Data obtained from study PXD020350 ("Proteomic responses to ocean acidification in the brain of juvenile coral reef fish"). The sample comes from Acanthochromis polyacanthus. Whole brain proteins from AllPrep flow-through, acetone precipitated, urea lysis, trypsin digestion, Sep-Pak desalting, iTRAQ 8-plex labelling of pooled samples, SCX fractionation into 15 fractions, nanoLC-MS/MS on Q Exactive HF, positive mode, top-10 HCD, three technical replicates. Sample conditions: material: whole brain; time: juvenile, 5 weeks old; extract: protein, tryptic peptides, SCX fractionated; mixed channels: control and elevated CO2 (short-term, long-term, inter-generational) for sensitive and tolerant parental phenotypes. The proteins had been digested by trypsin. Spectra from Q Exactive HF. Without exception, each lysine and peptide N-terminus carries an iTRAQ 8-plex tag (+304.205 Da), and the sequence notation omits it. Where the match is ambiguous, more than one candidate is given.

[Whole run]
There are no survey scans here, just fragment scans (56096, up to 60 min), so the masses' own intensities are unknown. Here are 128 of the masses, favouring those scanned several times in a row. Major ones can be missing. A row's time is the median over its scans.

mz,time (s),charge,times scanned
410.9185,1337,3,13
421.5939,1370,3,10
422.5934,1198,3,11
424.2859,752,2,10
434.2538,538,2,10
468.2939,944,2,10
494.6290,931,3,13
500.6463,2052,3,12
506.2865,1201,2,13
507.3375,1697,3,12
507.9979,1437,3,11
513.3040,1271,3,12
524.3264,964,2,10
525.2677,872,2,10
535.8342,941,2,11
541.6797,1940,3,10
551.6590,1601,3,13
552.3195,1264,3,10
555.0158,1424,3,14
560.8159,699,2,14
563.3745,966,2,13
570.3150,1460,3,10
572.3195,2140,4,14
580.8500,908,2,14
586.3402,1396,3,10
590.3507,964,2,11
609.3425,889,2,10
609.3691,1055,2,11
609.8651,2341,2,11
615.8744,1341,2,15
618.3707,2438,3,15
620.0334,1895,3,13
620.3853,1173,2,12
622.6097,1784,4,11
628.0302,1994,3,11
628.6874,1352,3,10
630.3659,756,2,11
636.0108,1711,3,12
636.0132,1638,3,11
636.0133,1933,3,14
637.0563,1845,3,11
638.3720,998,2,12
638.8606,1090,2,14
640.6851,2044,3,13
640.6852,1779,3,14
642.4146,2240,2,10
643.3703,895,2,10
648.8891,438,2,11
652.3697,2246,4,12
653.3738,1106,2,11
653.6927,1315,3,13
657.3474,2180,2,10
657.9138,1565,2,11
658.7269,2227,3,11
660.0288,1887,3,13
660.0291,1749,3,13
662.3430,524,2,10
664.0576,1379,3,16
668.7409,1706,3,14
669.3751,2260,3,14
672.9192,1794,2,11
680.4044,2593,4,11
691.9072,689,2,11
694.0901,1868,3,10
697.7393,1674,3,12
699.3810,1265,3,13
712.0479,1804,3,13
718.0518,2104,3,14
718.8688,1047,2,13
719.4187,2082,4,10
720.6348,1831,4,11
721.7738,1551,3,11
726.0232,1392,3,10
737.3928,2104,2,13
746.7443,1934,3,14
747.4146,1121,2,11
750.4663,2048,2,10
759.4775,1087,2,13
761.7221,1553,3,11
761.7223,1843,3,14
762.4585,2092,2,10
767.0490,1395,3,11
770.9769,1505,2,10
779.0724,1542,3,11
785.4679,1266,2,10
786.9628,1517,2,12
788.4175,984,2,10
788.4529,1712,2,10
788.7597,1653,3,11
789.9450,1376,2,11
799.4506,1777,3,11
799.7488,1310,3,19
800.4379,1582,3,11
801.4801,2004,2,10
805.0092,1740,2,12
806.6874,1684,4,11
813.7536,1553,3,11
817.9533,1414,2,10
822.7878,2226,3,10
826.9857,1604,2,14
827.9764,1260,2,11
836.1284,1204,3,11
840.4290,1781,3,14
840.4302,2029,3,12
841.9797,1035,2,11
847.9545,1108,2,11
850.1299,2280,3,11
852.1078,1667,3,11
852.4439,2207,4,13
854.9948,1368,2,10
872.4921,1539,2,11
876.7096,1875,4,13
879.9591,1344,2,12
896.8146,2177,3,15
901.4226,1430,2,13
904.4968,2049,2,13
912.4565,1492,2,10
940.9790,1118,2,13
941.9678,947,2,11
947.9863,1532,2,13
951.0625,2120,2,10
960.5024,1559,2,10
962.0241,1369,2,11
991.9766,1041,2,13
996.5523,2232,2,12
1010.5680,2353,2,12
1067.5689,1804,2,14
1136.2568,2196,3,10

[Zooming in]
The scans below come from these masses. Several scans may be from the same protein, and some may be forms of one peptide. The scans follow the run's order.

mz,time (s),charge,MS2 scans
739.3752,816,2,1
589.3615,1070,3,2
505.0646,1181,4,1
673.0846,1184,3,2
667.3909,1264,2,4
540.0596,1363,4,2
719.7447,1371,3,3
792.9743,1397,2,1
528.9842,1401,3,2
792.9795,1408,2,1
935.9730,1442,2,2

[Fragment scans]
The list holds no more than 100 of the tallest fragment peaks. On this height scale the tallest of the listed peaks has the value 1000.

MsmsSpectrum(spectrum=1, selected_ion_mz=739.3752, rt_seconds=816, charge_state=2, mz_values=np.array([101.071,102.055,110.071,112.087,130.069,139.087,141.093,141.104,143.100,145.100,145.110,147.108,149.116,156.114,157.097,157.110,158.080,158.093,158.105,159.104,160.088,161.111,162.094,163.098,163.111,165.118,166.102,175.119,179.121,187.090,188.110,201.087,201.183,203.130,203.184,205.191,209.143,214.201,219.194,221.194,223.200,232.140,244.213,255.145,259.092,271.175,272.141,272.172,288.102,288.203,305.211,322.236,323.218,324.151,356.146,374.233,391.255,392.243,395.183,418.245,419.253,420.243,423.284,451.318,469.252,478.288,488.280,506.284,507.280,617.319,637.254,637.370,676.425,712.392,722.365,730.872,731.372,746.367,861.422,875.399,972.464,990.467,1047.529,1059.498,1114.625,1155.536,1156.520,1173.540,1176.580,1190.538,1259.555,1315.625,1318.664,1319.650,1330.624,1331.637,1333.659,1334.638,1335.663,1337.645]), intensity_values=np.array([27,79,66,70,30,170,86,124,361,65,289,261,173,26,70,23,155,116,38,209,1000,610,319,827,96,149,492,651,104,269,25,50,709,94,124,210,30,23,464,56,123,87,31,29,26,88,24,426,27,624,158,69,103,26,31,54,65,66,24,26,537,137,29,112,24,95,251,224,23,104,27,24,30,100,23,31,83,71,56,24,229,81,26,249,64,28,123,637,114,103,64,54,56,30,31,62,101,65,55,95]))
Matched peaks: y(1) +R = 175.119 | y(2) +L = 288.203 | y(4) +AE = 488.280 | y(5) +E = 617.319 | y(6) +E = 746.367 | y(7) +E = 875.399 | y(8) +P = 972.464 | y(9) +S = 1059.498 | b(1) +N = 419.253 | b(2) +S = 506.284 | b(5) +PEE = 861.422 | b(6) +E = 990.467 | b(8) +AE = 1190.538 | y(1)-H2O = 157.110 | y(1)-NH3 = 158.093 | y(2)-NH3 = 271.175 | b(8)-NH3 = 1173.540 | a(1) = 391.255 | a(2) = 478.288 | parent-NH3 2+ = 730.872 | int PEE = 356.146 | imm. E = 102.055 | imm. R-NH3 = 112.087 | tag ion = 305.211
Best match: NSPEEEAELR
Confidence: 99%

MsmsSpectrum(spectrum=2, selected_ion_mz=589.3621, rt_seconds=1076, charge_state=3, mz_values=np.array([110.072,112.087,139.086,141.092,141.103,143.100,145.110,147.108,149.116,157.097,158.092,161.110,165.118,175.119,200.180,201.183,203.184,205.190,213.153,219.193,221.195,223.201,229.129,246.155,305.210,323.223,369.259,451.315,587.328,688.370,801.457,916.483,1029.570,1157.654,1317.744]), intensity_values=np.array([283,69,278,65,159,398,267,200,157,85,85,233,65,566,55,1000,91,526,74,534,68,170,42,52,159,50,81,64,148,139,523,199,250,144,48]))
Matched peaks: y(1) +R = 175.119 | y(2) +A = 246.155 | y(5) +NVQ = 587.328 | y(6) +T = 688.370 | y(7) +L = 801.457 | y(8) +D = 916.483 | y(9) +L = 1029.570 | b(1) 2+ +K = 369.259 | y(1)-NH3 = 158.092 | y(2)-NH3 = 229.129 | imm. R-NH3 = 112.087 | tag ion = 305.210
Best match: KLDLTNVQAR
Confidence: 99%

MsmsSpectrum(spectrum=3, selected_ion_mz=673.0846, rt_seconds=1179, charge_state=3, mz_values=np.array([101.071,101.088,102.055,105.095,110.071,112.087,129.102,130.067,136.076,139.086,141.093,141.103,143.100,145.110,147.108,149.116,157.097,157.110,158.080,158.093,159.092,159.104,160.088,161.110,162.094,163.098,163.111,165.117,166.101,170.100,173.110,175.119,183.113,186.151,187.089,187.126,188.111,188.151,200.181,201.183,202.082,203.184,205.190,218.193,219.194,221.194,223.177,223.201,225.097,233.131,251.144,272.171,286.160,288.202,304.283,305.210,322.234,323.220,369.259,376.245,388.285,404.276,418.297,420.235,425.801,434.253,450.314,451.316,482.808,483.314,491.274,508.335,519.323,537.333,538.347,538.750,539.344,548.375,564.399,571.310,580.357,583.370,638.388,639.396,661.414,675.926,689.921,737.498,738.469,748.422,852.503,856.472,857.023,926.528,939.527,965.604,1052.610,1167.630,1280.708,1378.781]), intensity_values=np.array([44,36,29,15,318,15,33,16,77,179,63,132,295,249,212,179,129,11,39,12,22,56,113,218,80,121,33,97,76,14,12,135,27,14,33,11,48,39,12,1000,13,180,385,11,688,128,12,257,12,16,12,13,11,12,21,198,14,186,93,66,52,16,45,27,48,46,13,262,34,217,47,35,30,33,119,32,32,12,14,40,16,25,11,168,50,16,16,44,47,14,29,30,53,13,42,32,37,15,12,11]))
Matched peaks: y(1) +K = 451.316 | y(2) +S = 538.347 | y(3) +T = 639.396 | y(4) +V = 738.469 | y(5) +N = 852.503 | y(6) +S = 939.527 | y(7) +L = 1052.610 | y(8) +D = 1167.630 | y(9) +I = 1280.708 | b(1) +K = 737.498 | b(1) 2+ = 369.259 | b(2) 2+ +I = 425.801 | b(3) +D = 965.604 | b(3) 2+ = 483.314 | b(5) 2+ +LS = 583.370 | b(7) 2+ +NV = 689.921 | tag ion = 305.210
Best match: KIDLSNVTSK
Confidence: 90%

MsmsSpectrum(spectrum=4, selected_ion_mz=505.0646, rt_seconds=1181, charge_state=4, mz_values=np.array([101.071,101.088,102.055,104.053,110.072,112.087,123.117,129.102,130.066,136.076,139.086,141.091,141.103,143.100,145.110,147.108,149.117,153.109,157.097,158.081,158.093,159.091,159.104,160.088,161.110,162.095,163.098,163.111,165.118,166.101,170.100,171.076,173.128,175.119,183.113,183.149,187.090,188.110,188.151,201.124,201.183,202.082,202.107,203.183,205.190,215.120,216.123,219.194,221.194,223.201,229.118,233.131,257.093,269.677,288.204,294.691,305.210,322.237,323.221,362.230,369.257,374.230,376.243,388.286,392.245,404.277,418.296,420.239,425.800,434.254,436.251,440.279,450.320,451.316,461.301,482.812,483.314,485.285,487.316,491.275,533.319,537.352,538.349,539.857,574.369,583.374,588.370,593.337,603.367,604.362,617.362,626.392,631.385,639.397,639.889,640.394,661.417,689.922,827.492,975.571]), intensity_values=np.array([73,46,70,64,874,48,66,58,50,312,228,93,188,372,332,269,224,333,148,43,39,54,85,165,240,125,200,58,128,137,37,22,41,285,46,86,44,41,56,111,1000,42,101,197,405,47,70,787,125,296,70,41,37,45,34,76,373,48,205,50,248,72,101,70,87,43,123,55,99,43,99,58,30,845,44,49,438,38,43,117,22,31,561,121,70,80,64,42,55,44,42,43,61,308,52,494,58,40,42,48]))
The same neutral mass as scan 3, in a different charge state and at about the same time. Shared peaks include that scan's b(1) 2+, b(2) 2+, b(3) 2+, b(5) 2+, b(7) 2+, y(1), y(2) and y(3).
Matched peaks: y(1) +K = 451.316 | y(2) +S = 538.349 | y(2) 2+ = 269.677 | y(3) +T = 639.397 | b(1) 2+ +K = 369.257 | b(2) 2+ +I = 425.800 | b(3) 2+ +D = 483.314 | b(4) 2+ +L = 539.857 | b(5) 2+ +S = 583.374 | b(6) 2+ +N = 640.394 | b(7) 2+ +V = 689.922 | b(5)-H2O 2+ = 574.369 | b(6)-H2O 2+ = 631.385 | tag ion = 305.210
Best match: KIDLSNVTSK
Confidence: 99%

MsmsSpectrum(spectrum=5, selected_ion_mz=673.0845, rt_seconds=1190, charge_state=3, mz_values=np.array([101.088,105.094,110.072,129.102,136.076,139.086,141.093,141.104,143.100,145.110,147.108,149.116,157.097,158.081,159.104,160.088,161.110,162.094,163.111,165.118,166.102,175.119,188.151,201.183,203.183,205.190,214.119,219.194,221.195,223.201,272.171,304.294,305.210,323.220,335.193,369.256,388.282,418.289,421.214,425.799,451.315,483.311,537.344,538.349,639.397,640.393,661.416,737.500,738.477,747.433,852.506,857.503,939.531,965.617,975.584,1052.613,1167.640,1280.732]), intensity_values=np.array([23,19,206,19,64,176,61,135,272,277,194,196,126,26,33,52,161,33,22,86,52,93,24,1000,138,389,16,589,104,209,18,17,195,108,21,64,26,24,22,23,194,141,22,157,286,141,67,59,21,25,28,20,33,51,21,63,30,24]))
The same precursor as scan 3 and at about the same time. Recurring here: that scan's y(2), y(3), y(4), y(5), y(6), y(7), y(8) and y(9).
Matched peaks: y(1) +K = 451.315 | y(2) +S = 538.349 | y(3) +T = 639.397 | y(4) +V = 738.477 | y(5) +N = 852.506 | y(6) +S = 939.531 | y(7) +L = 1052.613 | y(8) +D = 1167.640 | y(9) +I = 1280.732 | b(1) +K = 737.500 | b(1) 2+ = 369.256 | b(2) 2+ +I = 425.799 | b(3) +D = 965.617 | b(3) 2+ = 483.311 | b(6) 2+ +LSN = 640.393 | tag ion = 305.210
Best match: KIDLSNVTSK
Confidence: 99%

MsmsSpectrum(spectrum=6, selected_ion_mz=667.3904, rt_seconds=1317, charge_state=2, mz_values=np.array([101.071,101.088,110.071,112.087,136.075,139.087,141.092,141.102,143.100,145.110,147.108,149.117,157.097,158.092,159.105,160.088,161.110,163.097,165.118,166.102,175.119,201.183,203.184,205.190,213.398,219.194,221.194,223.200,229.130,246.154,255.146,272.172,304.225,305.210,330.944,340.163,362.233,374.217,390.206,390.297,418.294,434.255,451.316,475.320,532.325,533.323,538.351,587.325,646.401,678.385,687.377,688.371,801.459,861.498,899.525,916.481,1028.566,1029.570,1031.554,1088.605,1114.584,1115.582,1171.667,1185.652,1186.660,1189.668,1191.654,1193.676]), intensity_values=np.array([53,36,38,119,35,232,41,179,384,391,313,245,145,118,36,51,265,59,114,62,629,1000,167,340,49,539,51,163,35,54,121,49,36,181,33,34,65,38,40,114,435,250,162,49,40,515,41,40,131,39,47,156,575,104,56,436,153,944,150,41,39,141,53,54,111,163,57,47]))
Compared with scan 2, the neutral mass is about 432.30 Da lighter. Recurring here: that scan's y(1), y(2), y(5), y(6), y(7) and y(8).
Matched peaks: y(1) +R = 175.119 | y(2) +A = 246.154 | y(3) +Q = 374.217 | y(5) +NV = 587.325 | y(6) +T = 688.371 | y(7) +L = 801.459 | y(8) +D = 916.481 | b(1) +L = 418.294 | b(2) +D = 533.323 | b(3) +L = 646.401 | b(5) +TN = 861.498 | b(7) +VQ = 1088.605 | y(1)-NH3 = 158.092 | y(2)-NH3 = 229.130 | a(1) = 390.297 | imm. Q = 101.071 | imm. R-NH3 = 112.087 | tag ion = 305.210
Best match: LDLTNVQAR
Confidence: 99%

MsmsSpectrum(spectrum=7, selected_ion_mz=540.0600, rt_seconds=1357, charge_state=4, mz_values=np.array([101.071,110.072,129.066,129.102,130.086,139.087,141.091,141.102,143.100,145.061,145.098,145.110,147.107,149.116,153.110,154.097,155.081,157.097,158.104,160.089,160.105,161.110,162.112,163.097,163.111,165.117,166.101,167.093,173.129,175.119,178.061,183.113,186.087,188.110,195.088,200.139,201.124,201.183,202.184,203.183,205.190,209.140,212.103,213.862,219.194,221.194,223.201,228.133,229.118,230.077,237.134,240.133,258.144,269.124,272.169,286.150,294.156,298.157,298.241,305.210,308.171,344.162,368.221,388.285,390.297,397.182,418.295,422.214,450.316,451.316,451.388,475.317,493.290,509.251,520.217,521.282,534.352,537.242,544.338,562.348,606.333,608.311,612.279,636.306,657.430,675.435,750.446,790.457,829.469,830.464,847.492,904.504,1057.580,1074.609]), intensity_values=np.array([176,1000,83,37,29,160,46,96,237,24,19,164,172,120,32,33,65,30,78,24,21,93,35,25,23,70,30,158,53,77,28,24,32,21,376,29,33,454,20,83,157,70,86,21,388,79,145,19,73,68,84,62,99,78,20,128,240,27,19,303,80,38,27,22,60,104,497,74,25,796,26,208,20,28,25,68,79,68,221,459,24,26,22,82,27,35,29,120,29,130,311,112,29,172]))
Matched peaks: y(1) +K = 451.316 | y(5) = 750.446 | y(6) +P = 847.492 | b(1) +I = 418.295 | b(2) +G = 475.317 | b(3) +S = 562.348 | b(4) +L = 675.435 | b(5) +D = 790.457 | b(6) +N = 904.504 | b(8) +IG = 1074.609 | b(9) 2+ +H = 606.333 | y(6)-NH3 = 830.464 | b(3)-H2O = 544.338 | b(4)-H2O = 657.430 | b(8)-NH3 = 1057.580 | a(1) = 390.297 | a(3) = 534.352 | int GS = 145.061 | int PG = 155.081 | int GH-CO = 167.093 | int SL-CO = 173.129 | int SL-H2O = 183.113 | int GQ = 186.087 | int GH = 195.088 | int NI-CO = 200.139 | int SL = 201.124 | int HV-CO = 209.140 | int PGG = 212.103 | int NI = 228.133 | int LD = 229.118 | int DN = 230.077 | int HV = 237.134 | int GSL-H2O = 240.133 | int GSL = 258.144 | int PGGG = 269.124 | int GHV = 294.156 | int IGH = 308.171 | int PGGGQ = 397.182 | int NIGH = 422.214 | imm. Q = 101.071 | imm. H = 110.072 | tag ion = 305.210
Best match: IGSLDNIGHVPGGGQK
Confidence: 99%

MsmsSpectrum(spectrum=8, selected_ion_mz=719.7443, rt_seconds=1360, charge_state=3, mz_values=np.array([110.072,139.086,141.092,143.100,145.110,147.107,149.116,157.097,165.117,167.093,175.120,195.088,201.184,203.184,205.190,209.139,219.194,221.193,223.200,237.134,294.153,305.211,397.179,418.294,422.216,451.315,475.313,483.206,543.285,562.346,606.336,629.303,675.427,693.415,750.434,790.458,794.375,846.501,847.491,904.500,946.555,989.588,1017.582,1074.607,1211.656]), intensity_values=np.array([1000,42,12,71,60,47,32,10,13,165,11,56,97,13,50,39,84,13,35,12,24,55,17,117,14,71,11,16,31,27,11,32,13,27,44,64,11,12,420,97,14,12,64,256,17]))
The same neutral mass as scan 7, at another charge and at about the same time. Recurring here: scan 7's b(4), b(5), b(6), b(8), b(9) 2+, y(1), y(5) and y(6).
Matched peaks: y(1) +K = 451.315 | y(4) +GGQ = 693.415 | y(5) +G = 750.434 | y(6) +P = 847.491 | y(7) +V = 946.555 | b(1) +I = 418.294 | b(2) +G = 475.313 | b(3) +S = 562.346 | b(4) +L = 675.427 | b(5) +D = 790.458 | b(6) +N = 904.500 | b(7) +I = 1017.582 | b(8) +G = 1074.607 | b(9) +H = 1211.656 | b(9) 2+ = 606.336 | a(7) = 989.588 | int GH-CO = 167.093 | int GH = 195.088 | int HV-CO = 209.139 | int HV = 237.134 | int GHV = 294.153 | int PGGGQ = 397.179 | imm. H = 110.072 | tag ion = 305.211
Best match: IGSLDNIGHVPGGGQK
Confidence: 99%

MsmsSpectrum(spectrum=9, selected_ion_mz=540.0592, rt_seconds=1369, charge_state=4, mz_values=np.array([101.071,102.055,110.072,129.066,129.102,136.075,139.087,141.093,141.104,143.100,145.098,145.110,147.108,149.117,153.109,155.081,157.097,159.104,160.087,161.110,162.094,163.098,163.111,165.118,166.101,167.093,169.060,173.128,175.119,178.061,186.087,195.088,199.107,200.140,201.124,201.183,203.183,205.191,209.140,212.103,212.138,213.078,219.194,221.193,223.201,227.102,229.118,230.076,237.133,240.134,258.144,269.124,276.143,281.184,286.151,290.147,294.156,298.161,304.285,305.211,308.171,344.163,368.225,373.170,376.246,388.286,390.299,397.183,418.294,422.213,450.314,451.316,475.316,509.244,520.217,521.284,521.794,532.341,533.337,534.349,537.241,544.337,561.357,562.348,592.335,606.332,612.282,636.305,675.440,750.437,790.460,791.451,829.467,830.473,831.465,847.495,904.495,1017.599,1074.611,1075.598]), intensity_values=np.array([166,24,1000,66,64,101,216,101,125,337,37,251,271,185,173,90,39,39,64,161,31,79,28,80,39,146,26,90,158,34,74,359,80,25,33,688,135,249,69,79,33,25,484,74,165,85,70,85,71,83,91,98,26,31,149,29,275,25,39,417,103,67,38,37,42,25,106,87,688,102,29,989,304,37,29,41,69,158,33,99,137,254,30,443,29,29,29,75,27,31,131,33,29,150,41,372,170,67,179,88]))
The same precursor as scan 7 and at about the same time. Shared peaks include that scan's b(4), b(5), b(6), b(8), b(9) 2+, y(1), y(5) and y(6).
Matched peaks: y(1) +K = 451.316 | y(5) = 750.437 | y(6) +P = 847.495 | b(1) +I = 418.294 | b(2) +G = 475.316 | b(3) +S = 562.348 | b(4) +L = 675.440 | b(5) +D = 790.460 | b(6) +N = 904.495 | b(7) +I = 1017.599 | b(8) +G = 1074.611 | b(9) 2+ +H = 606.332 | y(6)-NH3 = 830.473 | b(3)-H2O = 544.337 | a(1) = 390.299 | a(3) = 534.349 | int PGG = 212.103 | int GSL-H2O = 240.134 | int GSL = 258.144 | int PGGG = 269.124 | int GHV = 294.156 | int IGH = 308.171 | int GSLD = 373.170 | int PGGGQ = 397.183 | int NIGH = 422.213 | imm. Q = 101.071 | imm. H = 110.072 | tag ion = 305.211
Best match: IGSLDNIGHVPGGGQK
Confidence: 99%

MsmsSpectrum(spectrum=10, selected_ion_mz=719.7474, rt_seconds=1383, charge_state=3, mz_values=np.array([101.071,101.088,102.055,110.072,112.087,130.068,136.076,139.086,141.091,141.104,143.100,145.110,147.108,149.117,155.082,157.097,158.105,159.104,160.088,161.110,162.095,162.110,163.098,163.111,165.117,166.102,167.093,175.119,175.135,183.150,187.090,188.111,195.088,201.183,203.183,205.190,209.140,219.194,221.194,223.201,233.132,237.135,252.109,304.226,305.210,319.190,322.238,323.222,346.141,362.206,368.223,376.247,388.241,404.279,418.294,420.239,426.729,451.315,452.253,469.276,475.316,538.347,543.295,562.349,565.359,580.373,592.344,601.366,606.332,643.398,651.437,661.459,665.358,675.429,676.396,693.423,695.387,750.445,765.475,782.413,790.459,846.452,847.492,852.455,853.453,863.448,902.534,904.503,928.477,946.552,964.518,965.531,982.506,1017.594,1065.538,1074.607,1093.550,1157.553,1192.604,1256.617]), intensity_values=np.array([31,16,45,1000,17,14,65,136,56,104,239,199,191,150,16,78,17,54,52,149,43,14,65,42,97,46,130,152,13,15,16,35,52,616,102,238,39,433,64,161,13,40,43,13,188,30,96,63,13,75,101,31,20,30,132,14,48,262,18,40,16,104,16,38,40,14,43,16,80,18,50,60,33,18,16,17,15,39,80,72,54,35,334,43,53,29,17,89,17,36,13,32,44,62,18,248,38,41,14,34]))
The same precursor as scan 8 and at about the same time. Shared peaks include that scan's b(7), b(8), b(9) 2+, y(1), y(4), y(5), y(6) and y(7).
Matched peaks: y(1) +K = 451.315 | y(4) +GGQ = 693.423 | y(5) +G = 750.445 | y(6) +P = 847.492 | y(7) +V = 946.552 | b(1) +I = 418.294 | b(2) +G = 475.316 | b(3) +S = 562.349 | b(4) +L = 675.429 | b(5) +D = 790.459 | b(6) +N = 904.503 | b(7) +I = 1017.594 | b(8) +G = 1074.607 | b(9) 2+ +H = 606.332 | y(4)-NH3 = 676.396 | b(11)-H2O 2+ = 695.387 | imm. Q = 101.071 | imm. H = 110.072 | tag ion = 305.210
Best match: IGSLDNIGHVPGGGQK
Confidence: 99%

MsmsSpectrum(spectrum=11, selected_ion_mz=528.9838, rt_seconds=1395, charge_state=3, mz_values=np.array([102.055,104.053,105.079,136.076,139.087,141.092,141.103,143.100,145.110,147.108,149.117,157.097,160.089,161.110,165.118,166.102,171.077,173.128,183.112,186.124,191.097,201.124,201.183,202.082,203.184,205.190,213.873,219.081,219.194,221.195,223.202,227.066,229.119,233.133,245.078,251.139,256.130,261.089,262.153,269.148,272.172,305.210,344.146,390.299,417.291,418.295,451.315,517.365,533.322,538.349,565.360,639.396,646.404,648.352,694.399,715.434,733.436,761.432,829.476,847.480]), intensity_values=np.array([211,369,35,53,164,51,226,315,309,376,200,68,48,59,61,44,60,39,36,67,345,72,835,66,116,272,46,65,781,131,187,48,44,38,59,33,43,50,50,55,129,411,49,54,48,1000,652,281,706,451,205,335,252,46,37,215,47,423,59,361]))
Compared with scan 4, this peptide measures about 432.30 Da lighter. Recurring here: scan 4's y(1), y(2) and y(3).
Matched peaks: y(1) +K = 451.315 | y(2) +S = 538.349 | y(3) +T = 639.396 | b(1) +I = 418.295 | b(2) +D = 533.322 | b(3) +L = 646.404 | b(4) +S = 733.436 | b(5) +N = 847.480 | b(4)-H2O = 715.434 | b(5)-H2O = 829.476 | a(1) = 390.299 | tag ion = 305.210
Best match: IDLSNVTSK
Confidence: 99%

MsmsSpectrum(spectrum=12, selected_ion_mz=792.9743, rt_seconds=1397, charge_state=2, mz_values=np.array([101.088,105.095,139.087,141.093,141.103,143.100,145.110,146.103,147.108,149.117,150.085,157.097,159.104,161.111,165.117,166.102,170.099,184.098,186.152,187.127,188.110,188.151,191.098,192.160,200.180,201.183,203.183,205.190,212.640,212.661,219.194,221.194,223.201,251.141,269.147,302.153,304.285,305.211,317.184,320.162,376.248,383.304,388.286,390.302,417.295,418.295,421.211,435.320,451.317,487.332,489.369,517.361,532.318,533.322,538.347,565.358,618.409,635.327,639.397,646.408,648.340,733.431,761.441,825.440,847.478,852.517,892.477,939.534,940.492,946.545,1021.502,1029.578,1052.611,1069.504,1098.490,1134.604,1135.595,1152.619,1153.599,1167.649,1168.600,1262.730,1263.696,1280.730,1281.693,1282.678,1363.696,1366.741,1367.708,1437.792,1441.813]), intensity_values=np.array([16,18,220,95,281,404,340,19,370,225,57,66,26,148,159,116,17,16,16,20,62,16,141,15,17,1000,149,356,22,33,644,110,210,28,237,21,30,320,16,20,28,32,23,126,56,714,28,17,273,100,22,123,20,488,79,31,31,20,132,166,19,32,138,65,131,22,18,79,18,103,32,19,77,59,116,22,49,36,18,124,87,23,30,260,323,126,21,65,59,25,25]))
Same neutral mass as scan 11, in a different charge state and at about the same time. The peaks in common include scan 11's b(1), b(2), b(3), b(4), b(5), y(1), y(2) and y(3).
Matched peaks: y(1) +K = 451.317 | y(2) +S = 538.347 | y(3) +T = 639.397 | y(5) +NV = 852.517 | y(6) +S = 939.534 | y(7) +L = 1052.611 | y(8) +D = 1167.649 | b(1) +I = 418.295 | b(2) +D = 533.322 | b(3) +L = 646.408 | b(4) +S = 733.431 | b(5) +N = 847.478 | b(6) +V = 946.545 | b(7)-H2O = 1029.578 | a(1) = 390.302 | a(3) = 618.409 | tag ion = 305.211
Best match: IDLSNVTSK
Confidence: 99%

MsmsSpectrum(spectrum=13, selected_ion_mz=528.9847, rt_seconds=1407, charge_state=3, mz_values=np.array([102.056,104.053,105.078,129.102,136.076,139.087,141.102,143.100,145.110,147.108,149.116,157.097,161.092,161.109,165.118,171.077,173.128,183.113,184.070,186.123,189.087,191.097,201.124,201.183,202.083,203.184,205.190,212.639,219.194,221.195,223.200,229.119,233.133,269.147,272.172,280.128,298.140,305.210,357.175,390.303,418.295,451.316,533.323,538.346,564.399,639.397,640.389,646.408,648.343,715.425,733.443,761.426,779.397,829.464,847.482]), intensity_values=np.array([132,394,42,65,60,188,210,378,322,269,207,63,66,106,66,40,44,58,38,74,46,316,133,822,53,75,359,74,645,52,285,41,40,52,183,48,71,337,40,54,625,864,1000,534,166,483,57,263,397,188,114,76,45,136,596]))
Same neutral mass as scan 12, in a different charge state and at about the same time. Recurring here: that scan's b(1), b(2), b(3), b(4), b(5), y(1), y(2) and y(3).
Matched peaks: y(1) +K = 451.316 | y(2) +S = 538.346 | y(3) +T = 639.397 | b(1) +I = 418.295 | b(2) +D = 533.323 | b(3) +L = 646.408 | b(4) +S = 733.443 | b(5) +N = 847.482 | b(4)-H2O = 715.425 | b(5)-H2O = 829.464 | a(1) = 390.303 | int TS-CO = 161.092 | int TS-H2O = 171.077 | int LS-CO = 173.128 | int LS-H2O = 183.113 | int SN-H2O = 184.070 | int TS = 189.087 | int LS = 201.124 | int SN = 202.083 | int DL = 229.119 | tag ion = 305.210
Best match: IDLSNVTSK
Confidence: 99%

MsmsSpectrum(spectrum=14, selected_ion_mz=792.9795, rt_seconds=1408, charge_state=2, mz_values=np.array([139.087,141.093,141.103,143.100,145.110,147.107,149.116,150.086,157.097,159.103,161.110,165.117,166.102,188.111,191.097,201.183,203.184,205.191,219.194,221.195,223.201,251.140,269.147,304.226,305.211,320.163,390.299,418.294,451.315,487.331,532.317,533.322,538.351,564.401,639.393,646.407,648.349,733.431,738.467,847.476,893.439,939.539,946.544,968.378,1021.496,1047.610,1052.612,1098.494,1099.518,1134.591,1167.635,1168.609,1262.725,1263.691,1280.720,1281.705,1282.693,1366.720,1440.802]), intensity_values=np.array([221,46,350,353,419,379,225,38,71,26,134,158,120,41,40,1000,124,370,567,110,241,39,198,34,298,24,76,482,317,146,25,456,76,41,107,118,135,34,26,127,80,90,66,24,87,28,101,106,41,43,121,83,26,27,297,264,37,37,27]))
Same precursor as scan 12 and at about the same time. The peaks in common include that scan's b(5), b(6), y(1), y(2), y(3), y(6), y(7) and y(8).
Matched peaks: y(1) +K = 451.315 | y(2) +S = 538.351 | y(3) +T = 639.393 | y(4) +V = 738.467 | y(6) +SN = 939.539 | y(7) +L = 1052.612 | y(8) +D = 1167.635 | b(1) +I = 418.294 | b(2) +D = 533.322 | b(3) +L = 646.407 | b(4) +S = 733.431 | b(5) +N = 847.476 | b(6) +V = 946.544 | b(7) +T = 1047.610 | a(1) = 390.299 | tag ion = 305.211
Best match: IDLSNVTSK
Confidence: 90%

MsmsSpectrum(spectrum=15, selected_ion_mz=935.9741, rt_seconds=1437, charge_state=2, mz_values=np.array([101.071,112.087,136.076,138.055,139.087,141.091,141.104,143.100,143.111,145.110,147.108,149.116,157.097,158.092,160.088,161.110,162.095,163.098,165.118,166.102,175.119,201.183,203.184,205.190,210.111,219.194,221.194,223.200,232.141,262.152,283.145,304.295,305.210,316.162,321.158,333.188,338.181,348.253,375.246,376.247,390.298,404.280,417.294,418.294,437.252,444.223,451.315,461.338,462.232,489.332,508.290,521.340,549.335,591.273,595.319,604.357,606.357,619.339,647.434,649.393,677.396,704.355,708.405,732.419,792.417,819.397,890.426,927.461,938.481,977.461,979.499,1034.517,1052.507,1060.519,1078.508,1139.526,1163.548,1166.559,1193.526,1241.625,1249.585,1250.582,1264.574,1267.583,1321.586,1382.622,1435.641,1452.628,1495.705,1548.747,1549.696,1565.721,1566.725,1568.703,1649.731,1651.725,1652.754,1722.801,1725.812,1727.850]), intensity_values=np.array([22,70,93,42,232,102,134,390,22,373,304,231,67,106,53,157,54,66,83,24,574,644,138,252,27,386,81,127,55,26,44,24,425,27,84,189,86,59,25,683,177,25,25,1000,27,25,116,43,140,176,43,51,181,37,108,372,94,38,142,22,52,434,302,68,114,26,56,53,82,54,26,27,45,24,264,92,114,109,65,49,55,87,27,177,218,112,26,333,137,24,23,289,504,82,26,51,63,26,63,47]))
Matched peaks: y(1) +R = 175.119 | y(2) +Y = 338.181 | y(3) +V = 437.252 | y(4) +A = 508.290 | y(5) +S = 595.319 | y(6) +I = 708.405 | y(9) +DND = 1052.507 | y(10) +S = 1139.526 | y(11) +Q = 1267.583 | y(12) +D = 1382.622 | y(13) +L = 1495.705 | b(1) +A = 376.247 | b(2) +L = 489.332 | b(3) +D = 604.357 | b(4) +Q = 732.419 | b(8) = 1163.548 | y(1)-NH3 = 158.092 | y(2)-NH3 = 321.158 | y(11)-H2O = 1249.585 | y(11)-NH3 = 1250.582 | a(1) = 348.253 | a(2) = 461.338 | parent-NH3 2+ = 927.461 | imm. Q = 101.071 | imm. R-NH3 = 112.087 | imm. Y = 136.076 | tag ion = 305.210
Best match: ALDQSDNDISAVYR
Confidence: 99%
Another precursor seems to contribute: IMGADTSADLEETGR/2 at m/z 935.46, with y(2) = 232.141 | y(3) = 333.188 | y(4) = 462.232 | b(2) = 549.335 | y(5) = 591.273 | b(3) = 606.357 | b(4) = 677.396 | y(6) = 704.355 | b(5) = 792.417 | y(8) = 890.426 | y(10) = 1078.508 | b(9) = 1166.559 | y(11) = 1193.526 | y(13) = 1321.586 | y(14) = 1452.628

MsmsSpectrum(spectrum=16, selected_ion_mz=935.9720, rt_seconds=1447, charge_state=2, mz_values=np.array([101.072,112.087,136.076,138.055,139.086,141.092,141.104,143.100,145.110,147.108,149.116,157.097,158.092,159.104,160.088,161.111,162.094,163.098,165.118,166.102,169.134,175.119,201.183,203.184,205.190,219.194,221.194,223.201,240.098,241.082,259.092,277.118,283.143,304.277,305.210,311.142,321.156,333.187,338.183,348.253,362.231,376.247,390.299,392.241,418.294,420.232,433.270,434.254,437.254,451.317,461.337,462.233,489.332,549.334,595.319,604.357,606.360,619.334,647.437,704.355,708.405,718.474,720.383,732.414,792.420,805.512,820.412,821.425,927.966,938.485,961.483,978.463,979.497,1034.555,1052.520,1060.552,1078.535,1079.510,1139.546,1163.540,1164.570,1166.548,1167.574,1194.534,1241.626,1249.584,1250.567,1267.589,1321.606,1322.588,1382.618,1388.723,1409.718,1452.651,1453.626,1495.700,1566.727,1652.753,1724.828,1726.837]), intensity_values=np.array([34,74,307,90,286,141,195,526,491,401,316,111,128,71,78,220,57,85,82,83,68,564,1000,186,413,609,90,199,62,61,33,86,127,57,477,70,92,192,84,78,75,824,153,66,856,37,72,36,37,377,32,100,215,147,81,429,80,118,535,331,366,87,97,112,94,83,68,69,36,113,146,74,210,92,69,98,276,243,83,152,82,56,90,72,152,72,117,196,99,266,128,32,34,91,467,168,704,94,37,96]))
Same precursor as scan 15 and at about the same time. The peaks in common include that scan's y(3), y(5), y(6), y(9), y(10), y(11), y(12) and y(13).
Matched peaks: y(1) +R = 175.119 | y(2) +Y = 338.183 | y(3) +V = 437.254 | y(5) +SA = 595.319 | y(6) +I = 708.405 | y(9) +DND = 1052.520 | y(10) +S = 1139.546 | y(11) +Q = 1267.589 | y(12) +D = 1382.618 | y(13) +L = 1495.700 | b(1) +A = 376.247 | b(2) +L = 489.332 | b(3) +D = 604.357 | b(4) +Q = 732.414 | b(8) = 1163.540 | y(1)-NH3 = 158.092 | y(2)-NH3 = 321.156 | y(3)-NH3 = 420.232 | y(11)-H2O = 1249.584 | y(11)-NH3 = 1250.567 | a(1) = 348.253 | a(2) = 461.337 | imm. Q = 101.072 | imm. R-NH3 = 112.087 | imm. Y = 136.076 | tag ion = 305.210
Best match: ALDQSDNDISAVYR
Confidence: 99%
Another precursor seems to contribute: GAGETTGTVYFEQENDSAPVK/3 at m/z 936.81, with b(2) = 433.270 | y(1) = 451.317 | b(4) = 619.334 | y(3) = 647.437 | y(4) = 718.474 | b(5) = 720.383 | y(5) = 805.512 | b(6) = 821.425 | b(8) = 979.497 | b(10) = 1241.626

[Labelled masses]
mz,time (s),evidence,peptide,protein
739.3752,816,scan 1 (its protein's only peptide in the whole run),NSPEEEAELR,BAG family molecular chaperone regulator 1 (A0A3Q1F897) (rests on one peptide)
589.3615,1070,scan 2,KLDLTNVQAR,Microtubule-associated protein (A0A3Q1GZZ7)
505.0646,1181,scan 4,KIDLSNVTSK,Microtubule-associated protein (A0A3Q1GZZ7)
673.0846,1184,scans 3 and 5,KIDLSNVTSK,Microtubule-associated protein (A0A3Q1GZZ7)
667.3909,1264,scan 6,LDLTNVQAR,Microtubule-associated protein (A0A3Q1GZZ7)
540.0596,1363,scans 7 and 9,IGSLDNIGHVPGGGQK,Microtubule-associated protein (A0A3Q1GZZ7)
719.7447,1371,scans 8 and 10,IGSLDNIGHVPGGGQK,Microtubule-associated protein (A0A3Q1GZZ7)
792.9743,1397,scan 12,IDLSNVTSK,Microtubule-associated protein (A0A3Q1GZZ7)
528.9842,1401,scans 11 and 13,IDLSNVTSK,Microtubule-associated protein (A0A3Q1GZZ7)
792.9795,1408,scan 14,IDLSNVTSK,Microtubule-associated protein (A0A3Q1GZZ7)
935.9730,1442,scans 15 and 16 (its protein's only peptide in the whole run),ALDQSDNDISAVYR,Cytokine-like nuclear factor N-PAC (A0A3Q1FNI4) (rests on one peptide)

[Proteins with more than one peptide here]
- Scans 2, 3, 4, 5, 6, 7, 8, 9, 10, 11, 12, 13 and 14: 5 peptides of Microtubule-associated protein (A0A3Q1GZZ7). These scans cover residues 244-253, 337-346 and 377-392 of its 458 residues.